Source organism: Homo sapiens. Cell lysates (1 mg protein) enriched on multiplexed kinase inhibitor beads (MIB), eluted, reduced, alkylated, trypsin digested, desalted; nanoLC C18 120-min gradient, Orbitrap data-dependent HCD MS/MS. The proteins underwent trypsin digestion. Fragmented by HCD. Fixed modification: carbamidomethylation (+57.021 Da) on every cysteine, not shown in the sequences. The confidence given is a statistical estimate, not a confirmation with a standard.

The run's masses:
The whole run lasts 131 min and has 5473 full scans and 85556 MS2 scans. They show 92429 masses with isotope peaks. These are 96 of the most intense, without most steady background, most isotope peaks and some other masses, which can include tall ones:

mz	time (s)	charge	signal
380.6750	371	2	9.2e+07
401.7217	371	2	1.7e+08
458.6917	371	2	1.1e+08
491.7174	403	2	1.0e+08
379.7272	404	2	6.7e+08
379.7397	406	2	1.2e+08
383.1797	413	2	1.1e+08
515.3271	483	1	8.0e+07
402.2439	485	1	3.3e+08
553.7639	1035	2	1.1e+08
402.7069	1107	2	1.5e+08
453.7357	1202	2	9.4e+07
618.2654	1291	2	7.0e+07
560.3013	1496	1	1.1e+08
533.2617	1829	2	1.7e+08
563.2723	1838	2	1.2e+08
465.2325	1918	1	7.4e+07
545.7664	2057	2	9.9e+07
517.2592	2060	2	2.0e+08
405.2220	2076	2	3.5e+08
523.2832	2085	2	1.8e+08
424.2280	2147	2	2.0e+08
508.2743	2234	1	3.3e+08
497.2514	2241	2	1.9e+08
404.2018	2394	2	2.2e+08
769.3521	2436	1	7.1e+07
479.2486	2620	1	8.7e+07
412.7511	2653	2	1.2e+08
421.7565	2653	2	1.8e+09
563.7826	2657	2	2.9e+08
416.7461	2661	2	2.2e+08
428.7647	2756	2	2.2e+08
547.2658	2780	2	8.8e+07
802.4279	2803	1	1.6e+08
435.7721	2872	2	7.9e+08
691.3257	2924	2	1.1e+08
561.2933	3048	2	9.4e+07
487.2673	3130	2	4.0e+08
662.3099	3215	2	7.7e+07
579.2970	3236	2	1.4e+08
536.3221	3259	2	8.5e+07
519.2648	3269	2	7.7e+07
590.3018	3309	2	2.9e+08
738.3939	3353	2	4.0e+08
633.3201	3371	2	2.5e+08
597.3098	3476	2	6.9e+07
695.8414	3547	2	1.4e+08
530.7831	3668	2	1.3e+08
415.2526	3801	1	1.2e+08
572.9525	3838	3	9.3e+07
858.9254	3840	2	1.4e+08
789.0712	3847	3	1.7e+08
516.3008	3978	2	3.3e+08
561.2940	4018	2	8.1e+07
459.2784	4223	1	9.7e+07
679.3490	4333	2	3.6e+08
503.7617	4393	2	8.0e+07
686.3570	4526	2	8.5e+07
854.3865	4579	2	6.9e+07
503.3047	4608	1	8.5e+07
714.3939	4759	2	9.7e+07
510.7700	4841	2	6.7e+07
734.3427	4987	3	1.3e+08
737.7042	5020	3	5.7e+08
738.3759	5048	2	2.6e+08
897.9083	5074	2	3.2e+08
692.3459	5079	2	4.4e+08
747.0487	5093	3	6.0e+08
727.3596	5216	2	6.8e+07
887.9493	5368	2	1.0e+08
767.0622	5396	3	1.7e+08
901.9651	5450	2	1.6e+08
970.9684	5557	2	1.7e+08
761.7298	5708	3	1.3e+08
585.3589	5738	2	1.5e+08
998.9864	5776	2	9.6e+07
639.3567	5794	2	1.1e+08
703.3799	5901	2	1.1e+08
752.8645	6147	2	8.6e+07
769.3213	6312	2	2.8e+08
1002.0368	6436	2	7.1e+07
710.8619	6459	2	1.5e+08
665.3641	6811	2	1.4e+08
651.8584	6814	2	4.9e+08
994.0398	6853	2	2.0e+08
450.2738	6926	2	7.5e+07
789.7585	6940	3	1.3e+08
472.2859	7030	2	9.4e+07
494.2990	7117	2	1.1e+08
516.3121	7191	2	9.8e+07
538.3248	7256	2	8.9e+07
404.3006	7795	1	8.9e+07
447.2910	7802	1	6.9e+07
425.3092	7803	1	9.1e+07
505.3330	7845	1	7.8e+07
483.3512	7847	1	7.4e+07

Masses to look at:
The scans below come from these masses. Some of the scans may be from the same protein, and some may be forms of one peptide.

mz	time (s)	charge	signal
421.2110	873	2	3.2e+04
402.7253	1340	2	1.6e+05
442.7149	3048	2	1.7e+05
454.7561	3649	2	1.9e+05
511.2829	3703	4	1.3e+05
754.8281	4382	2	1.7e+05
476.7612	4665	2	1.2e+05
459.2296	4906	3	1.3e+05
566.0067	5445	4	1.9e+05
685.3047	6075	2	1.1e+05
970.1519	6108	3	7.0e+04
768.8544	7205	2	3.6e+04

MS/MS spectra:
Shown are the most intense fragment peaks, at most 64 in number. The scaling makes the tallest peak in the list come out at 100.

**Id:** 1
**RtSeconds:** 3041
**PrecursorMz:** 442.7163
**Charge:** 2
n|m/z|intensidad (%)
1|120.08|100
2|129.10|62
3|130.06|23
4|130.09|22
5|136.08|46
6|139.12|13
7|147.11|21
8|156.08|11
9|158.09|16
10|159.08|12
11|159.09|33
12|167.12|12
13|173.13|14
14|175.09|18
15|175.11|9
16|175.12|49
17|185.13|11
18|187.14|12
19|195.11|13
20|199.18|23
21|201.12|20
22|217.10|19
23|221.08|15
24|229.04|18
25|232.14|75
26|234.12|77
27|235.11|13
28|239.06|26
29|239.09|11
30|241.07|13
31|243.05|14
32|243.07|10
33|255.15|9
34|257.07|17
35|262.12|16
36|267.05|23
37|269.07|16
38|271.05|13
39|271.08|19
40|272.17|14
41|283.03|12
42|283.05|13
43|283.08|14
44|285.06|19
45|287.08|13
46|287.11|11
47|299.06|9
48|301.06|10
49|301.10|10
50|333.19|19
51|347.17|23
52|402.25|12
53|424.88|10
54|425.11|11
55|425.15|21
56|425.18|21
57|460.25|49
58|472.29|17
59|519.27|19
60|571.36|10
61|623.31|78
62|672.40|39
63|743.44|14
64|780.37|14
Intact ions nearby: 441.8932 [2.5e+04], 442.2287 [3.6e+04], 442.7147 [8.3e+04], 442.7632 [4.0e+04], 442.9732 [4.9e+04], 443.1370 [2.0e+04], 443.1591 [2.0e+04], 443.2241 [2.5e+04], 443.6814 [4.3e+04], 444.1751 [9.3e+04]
First choice: NFYLDGR - probable, 95%
Fragment assignments: immonium F 120.08, y5 623.31, a2 234.12, y2 232.14, y1 175.12, y4 460.25, immonium Y 136.08, y3 347.17, b3 425.18, b2 262.12, y1-NH3 158.09

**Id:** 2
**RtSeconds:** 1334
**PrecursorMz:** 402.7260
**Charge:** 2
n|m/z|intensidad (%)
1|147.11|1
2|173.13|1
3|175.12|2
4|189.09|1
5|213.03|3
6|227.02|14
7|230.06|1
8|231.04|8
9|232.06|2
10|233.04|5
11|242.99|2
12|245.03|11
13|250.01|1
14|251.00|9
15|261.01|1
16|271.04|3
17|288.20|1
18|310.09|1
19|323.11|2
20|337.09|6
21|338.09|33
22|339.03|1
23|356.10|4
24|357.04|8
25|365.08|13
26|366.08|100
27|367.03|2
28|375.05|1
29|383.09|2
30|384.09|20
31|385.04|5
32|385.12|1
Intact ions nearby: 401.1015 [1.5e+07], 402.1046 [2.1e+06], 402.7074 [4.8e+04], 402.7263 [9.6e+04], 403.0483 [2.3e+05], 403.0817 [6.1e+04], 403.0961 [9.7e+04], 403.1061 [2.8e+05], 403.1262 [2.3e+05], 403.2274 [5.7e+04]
First choice: TDSQILK - possible, 60%; something unlisted - possible, 40%
Fragment assignments: a2 189.09, y1 147.11

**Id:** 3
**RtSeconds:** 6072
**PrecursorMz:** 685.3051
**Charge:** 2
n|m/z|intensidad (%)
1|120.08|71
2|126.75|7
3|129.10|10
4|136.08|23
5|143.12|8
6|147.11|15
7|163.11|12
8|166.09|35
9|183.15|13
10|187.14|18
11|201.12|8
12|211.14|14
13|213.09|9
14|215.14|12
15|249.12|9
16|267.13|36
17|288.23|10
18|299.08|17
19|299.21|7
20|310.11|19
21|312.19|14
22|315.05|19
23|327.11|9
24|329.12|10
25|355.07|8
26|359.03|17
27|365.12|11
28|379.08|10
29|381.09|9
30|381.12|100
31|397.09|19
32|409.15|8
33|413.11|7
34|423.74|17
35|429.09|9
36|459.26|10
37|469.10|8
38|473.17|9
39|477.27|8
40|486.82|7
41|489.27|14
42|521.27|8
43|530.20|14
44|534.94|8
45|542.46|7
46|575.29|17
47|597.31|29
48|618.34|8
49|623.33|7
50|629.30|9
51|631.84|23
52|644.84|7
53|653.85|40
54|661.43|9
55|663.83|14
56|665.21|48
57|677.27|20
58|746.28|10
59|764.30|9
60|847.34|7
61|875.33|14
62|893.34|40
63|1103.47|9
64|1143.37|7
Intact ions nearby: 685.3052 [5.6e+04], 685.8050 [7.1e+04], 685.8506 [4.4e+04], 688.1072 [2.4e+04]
First choice: DGHYGFSEPLTF - confident, 99%
Fragment assignments: immonium F 120.08, b8 893.34, y2 267.13, y1 166.09, immonium Y 136.08, b6 677.27, b3 310.11, b5 530.20, b8-H2O 875.33, internal PLT 312.19, y4-H2O 459.26, b7-H2O 746.28, y2-H2O 249.12, b10 1103.47, b7 764.30, b4 473.17, y4 477.27

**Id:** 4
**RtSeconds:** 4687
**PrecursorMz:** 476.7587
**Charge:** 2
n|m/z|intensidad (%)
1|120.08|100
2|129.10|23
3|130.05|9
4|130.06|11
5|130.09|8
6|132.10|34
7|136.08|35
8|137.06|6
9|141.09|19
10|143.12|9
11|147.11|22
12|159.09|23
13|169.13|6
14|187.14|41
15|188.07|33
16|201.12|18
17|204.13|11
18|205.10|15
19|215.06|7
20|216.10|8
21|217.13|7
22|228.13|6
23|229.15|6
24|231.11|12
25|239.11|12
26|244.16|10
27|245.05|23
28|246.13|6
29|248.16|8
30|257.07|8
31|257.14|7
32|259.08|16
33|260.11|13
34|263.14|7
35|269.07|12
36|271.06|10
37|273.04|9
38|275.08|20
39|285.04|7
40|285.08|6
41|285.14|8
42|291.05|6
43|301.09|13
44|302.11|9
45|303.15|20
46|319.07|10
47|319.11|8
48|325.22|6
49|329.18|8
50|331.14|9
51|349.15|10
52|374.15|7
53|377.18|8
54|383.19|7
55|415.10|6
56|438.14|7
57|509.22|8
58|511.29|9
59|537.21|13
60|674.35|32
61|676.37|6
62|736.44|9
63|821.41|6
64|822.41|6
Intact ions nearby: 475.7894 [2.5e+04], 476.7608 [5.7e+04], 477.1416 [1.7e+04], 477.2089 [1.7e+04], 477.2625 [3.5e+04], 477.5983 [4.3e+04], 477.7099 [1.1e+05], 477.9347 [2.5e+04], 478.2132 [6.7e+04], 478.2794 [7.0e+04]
First choice: KPVADYFL - probable, 95%
Fragment assignments: immonium F 120.08, immonium Y 136.08, y1 132.10, b6 674.35, b5 511.29, internal PVAD 383.19, b3 325.22, b7 isotope 822.41, b7 821.41

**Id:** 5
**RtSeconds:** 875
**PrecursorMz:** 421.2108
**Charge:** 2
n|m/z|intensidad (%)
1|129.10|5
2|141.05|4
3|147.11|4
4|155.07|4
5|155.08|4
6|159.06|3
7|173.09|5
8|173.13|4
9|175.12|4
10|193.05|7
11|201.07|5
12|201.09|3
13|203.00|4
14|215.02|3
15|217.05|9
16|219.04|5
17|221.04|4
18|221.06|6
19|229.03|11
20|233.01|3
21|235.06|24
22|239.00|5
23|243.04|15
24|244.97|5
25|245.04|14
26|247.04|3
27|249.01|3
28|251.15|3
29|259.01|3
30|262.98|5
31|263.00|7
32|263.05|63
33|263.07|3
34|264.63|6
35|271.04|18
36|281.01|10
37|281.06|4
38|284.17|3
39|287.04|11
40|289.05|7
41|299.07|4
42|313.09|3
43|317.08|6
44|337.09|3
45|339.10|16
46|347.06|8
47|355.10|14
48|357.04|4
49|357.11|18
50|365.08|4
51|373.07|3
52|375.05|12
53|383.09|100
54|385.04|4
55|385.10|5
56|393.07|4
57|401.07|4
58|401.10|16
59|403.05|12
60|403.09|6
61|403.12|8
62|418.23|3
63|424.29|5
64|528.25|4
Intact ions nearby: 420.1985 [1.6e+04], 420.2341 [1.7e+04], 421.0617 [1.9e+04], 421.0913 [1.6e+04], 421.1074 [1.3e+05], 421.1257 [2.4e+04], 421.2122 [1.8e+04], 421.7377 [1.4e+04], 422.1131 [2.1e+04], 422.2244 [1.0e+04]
First choice: no peptide assigned

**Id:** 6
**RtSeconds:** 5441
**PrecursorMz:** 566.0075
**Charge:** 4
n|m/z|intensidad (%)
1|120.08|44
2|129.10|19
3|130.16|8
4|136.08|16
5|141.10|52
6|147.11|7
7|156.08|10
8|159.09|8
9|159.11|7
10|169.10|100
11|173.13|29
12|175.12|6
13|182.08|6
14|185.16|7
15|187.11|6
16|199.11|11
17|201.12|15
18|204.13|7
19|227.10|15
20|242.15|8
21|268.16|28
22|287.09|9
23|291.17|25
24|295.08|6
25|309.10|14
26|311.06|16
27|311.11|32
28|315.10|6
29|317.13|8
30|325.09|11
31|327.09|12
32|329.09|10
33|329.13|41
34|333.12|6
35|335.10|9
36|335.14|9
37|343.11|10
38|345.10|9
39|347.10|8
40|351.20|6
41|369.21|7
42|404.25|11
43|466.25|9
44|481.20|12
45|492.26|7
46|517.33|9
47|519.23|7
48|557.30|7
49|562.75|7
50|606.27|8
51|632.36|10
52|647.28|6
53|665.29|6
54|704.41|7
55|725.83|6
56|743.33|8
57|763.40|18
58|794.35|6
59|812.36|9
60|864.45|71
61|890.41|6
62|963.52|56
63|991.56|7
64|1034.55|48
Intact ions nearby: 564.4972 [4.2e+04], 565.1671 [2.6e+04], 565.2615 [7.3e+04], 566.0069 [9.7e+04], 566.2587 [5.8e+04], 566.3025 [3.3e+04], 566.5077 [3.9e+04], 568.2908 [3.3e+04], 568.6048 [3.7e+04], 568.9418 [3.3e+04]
First choice: DDLHPSFPEVSFFHSEENK - probable, 90%
Fragment assignments: immonium F 120.08, y1-H2O 129.10, b4 481.20, b7 812.36, y6 743.33, y5 606.27, y1 147.11, y4 519.23, y9²⁺ 562.75, y7 890.41, b6 665.29, b7-H2O 794.35, b6-H2O 647.28

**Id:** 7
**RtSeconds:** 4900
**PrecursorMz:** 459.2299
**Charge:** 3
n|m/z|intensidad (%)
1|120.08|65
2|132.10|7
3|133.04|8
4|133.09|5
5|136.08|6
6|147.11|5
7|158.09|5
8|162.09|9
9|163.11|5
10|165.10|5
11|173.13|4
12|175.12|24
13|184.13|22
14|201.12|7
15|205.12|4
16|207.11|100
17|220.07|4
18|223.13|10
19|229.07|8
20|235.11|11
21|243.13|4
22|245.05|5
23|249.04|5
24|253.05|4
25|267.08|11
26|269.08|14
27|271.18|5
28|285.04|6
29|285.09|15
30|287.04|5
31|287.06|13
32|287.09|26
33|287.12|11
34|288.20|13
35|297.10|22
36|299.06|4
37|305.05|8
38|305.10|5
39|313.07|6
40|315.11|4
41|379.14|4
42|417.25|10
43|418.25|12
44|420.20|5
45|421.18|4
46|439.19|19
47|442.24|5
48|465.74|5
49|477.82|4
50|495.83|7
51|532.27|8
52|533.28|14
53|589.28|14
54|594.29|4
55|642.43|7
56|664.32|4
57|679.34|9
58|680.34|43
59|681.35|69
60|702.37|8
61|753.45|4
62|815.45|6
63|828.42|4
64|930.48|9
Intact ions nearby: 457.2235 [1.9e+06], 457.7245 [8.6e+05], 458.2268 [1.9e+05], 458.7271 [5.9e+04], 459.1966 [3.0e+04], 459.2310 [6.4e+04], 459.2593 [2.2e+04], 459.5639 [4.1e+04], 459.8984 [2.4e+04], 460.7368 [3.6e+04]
First choice: CSVVDLINHYR - likely, 75%; something unlisted - unlikely, 25%
Fragment assignments: y1 175.12, y4 589.28, y7 930.48, a1 133.04, y5 702.37, immonium Y 136.08, y6 815.45, y1-NH3 158.09, y7²⁺ 465.74, a2 220.07

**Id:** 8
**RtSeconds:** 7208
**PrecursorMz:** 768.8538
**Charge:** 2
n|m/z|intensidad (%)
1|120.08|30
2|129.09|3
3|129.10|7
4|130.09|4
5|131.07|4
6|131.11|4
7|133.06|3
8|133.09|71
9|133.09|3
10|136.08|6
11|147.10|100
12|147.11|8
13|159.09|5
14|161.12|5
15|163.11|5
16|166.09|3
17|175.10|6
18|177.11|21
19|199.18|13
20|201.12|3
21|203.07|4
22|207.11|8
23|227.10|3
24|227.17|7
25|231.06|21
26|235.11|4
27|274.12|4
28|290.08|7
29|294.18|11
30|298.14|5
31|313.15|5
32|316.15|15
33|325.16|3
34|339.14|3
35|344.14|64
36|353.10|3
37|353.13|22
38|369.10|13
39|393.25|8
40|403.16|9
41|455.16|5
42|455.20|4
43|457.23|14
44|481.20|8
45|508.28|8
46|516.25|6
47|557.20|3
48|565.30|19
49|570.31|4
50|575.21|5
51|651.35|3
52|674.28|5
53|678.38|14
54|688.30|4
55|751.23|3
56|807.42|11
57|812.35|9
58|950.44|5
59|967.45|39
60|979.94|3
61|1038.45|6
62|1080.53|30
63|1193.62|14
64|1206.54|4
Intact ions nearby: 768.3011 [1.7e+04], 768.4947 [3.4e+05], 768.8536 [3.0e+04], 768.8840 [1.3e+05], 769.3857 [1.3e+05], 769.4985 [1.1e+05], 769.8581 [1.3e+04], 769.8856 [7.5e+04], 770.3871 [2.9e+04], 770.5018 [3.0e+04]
First choice: DDLHPSFPEVSFF - confident, 99%
Fragment assignments: b3 344.14, immonium F 120.08, b2 231.06, a3 316.15, b7 812.35, b4 481.20, b9 1038.45, y2 313.15, b11-H2O 1206.54, a2 203.07, y1 166.09

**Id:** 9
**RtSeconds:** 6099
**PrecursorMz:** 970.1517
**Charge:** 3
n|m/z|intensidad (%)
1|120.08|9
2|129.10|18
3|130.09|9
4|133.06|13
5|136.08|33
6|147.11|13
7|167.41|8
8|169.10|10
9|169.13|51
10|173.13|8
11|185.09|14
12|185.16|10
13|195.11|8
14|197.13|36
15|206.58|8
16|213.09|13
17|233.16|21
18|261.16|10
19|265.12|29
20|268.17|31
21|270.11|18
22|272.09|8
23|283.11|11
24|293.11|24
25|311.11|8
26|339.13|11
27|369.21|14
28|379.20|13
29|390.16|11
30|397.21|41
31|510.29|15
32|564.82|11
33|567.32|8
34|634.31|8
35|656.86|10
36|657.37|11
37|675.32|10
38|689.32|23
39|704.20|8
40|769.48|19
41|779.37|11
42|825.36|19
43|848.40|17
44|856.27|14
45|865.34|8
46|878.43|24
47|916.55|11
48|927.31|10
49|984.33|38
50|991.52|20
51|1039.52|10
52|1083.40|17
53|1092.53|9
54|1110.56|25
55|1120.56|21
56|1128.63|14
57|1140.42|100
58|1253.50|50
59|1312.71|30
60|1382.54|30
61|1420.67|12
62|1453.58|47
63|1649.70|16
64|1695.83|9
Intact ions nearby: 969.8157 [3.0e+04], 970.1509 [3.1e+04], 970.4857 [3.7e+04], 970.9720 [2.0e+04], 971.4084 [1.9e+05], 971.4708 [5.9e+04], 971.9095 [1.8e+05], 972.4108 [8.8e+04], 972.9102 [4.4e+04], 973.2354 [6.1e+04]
First choice: APPPPSSPPPGGAPDGSEPSPDFPALLVEK with an M+1 precursor - probable, 90%
Fragment assignments: y12 1312.71, b13 1110.56, y7 769.48, y1-H2O 129.10, y10 1128.63, y1 147.11, y12²⁺ isotope 657.37, y8 916.55, y10²⁺ 564.82, y12²⁺ 656.86, b2 169.10, b12 1039.52, immonium F 120.08, y1-NH3 130.09, b7 634.31

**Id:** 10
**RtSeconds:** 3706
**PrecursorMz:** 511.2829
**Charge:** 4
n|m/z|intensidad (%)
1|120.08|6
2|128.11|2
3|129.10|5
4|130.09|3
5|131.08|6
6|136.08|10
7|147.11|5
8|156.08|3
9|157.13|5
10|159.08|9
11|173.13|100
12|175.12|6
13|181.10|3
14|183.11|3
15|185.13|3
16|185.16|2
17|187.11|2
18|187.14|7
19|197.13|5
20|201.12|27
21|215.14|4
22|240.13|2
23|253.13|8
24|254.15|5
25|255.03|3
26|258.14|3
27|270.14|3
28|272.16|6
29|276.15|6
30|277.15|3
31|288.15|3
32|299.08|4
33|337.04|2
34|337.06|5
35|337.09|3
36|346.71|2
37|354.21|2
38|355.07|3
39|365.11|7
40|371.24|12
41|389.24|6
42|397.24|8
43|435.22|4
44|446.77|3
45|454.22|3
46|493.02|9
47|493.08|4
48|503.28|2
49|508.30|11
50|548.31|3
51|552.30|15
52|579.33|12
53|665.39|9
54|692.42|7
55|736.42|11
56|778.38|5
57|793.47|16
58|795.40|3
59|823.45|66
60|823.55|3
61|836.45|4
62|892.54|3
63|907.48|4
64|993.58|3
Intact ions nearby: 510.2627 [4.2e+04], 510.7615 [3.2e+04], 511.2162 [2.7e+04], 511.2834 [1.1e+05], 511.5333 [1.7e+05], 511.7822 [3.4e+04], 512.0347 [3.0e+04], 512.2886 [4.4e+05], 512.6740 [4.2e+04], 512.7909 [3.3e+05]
First choice: ASLVQHNDALTVTLAHPVR - confident, 99%
Fragment assignments: y7 793.47, y3 371.24, y5 579.33, y4 508.30, b2 159.08, y7²⁺ 397.24, y6 692.42, a2 131.08, y1 175.12, b3 272.16, b3-H2O 254.15, y8 892.54, y9 993.58, y8²⁺ 446.77, y3-NH3 354.21, y6²⁺ 346.71

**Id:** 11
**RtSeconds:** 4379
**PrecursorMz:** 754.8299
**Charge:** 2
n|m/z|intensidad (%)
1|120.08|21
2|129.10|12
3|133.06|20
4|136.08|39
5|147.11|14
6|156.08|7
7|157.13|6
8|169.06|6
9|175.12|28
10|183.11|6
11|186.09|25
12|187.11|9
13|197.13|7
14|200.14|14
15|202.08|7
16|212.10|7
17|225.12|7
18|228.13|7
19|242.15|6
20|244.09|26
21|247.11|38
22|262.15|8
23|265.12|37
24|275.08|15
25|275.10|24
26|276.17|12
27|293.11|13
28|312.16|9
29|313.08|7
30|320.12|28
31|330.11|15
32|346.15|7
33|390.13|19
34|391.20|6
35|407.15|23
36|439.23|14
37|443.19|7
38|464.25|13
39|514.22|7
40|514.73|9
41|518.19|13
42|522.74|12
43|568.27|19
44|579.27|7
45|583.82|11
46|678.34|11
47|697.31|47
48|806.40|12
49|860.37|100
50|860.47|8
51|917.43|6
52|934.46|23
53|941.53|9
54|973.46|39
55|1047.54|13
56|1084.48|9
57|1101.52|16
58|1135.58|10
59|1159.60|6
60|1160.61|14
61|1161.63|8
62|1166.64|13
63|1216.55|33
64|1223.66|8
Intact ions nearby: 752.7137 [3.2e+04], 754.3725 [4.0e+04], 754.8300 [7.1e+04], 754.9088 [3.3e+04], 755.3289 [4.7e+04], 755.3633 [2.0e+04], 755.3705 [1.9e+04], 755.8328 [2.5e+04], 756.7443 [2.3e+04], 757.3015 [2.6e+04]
First choice: EYDQLYEEYTR - confident, 99%
Fragment assignments: y6 860.37, y5 697.31, y7 973.46, immonium Y 136.08, a2 265.12, y9 1216.55, y1 175.12, internal DQ 244.09, b2-H2O 275.10, internal YDQ 407.15, y4 568.27, b3-H2O 390.13, y8 1101.52, y3 439.23, b4-H2O 518.19, b2 293.11, y2 276.17, y8-NH3 1084.48, internal QL 242.15

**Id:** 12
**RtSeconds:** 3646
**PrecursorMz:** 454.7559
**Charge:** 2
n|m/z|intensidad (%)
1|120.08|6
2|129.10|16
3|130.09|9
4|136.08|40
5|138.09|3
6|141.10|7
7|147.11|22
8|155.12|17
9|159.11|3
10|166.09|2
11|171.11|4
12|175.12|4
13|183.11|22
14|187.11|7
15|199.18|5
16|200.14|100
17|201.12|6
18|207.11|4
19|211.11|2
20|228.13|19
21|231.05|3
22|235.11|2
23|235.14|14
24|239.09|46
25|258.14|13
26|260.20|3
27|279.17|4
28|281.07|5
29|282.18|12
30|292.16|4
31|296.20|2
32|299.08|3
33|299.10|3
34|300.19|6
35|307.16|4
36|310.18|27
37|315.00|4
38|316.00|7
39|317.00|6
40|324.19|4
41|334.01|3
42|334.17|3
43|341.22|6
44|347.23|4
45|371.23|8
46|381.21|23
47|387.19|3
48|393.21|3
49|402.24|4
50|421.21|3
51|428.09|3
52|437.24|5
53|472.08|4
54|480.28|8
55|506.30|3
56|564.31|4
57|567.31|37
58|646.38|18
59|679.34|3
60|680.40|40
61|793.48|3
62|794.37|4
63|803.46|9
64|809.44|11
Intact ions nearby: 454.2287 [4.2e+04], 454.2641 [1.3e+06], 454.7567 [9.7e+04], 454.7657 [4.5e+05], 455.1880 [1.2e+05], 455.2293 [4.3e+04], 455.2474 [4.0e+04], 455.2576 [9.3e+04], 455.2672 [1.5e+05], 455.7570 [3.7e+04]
First choice: VYGLESLK - probable, 90%
Fragment assignments: immonium Y 136.08, y1 147.11, y6 646.38, y1-H2O 129.10, a2 235.14, y7 809.44, y1-NH3 130.09, a3 292.16, y3 347.23, y2 260.20

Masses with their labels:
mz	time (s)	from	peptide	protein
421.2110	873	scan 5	no label	-
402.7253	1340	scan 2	TDSQILK (uncertain)	INSR (or a close relative), if the peptide is right
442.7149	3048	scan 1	NFYLDGR	INSR
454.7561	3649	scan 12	VYGLESLK	INSR
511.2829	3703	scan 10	ASLVQHNDALTVTLAHPVR	PIK3R2
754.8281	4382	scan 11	EYDQLYEEYTR	PIK3R2
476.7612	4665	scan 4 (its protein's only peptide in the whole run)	KPVADYFL	PPP4C (rests on one peptide)
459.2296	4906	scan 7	CSVVDLINHYR (uncertain)	PIK3R2, if the peptide is right
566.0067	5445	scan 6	DDLHPSFPEVSFFHSEENK	INSR
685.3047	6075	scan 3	DGHYGFSEPLTF	PIK3R2
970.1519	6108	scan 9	APPPPSSPPPGGAPDGSEPSPDFPALLVEK with an M+1 precursor	PIK3R2
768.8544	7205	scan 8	DDLHPSFPEVSFF	INSR

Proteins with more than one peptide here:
- Scans 1, 6, 8 and 12: 4 peptides of Insulin receptor (INSR, P06213). These scans cover residues 93-100, 257-263 and 1292-1310 of its 1382 residues. Scan 2 may belong here too.
- Scans 3, 9, 10 and 11: 4 peptides of Phosphatidylinositol 3-kinase regulatory subunit beta (PIK3R2, O00459). These scans cover residues 257-286, 384-395, 459-469 and 699-717 of its 728 residues. Scan 7 may belong here too.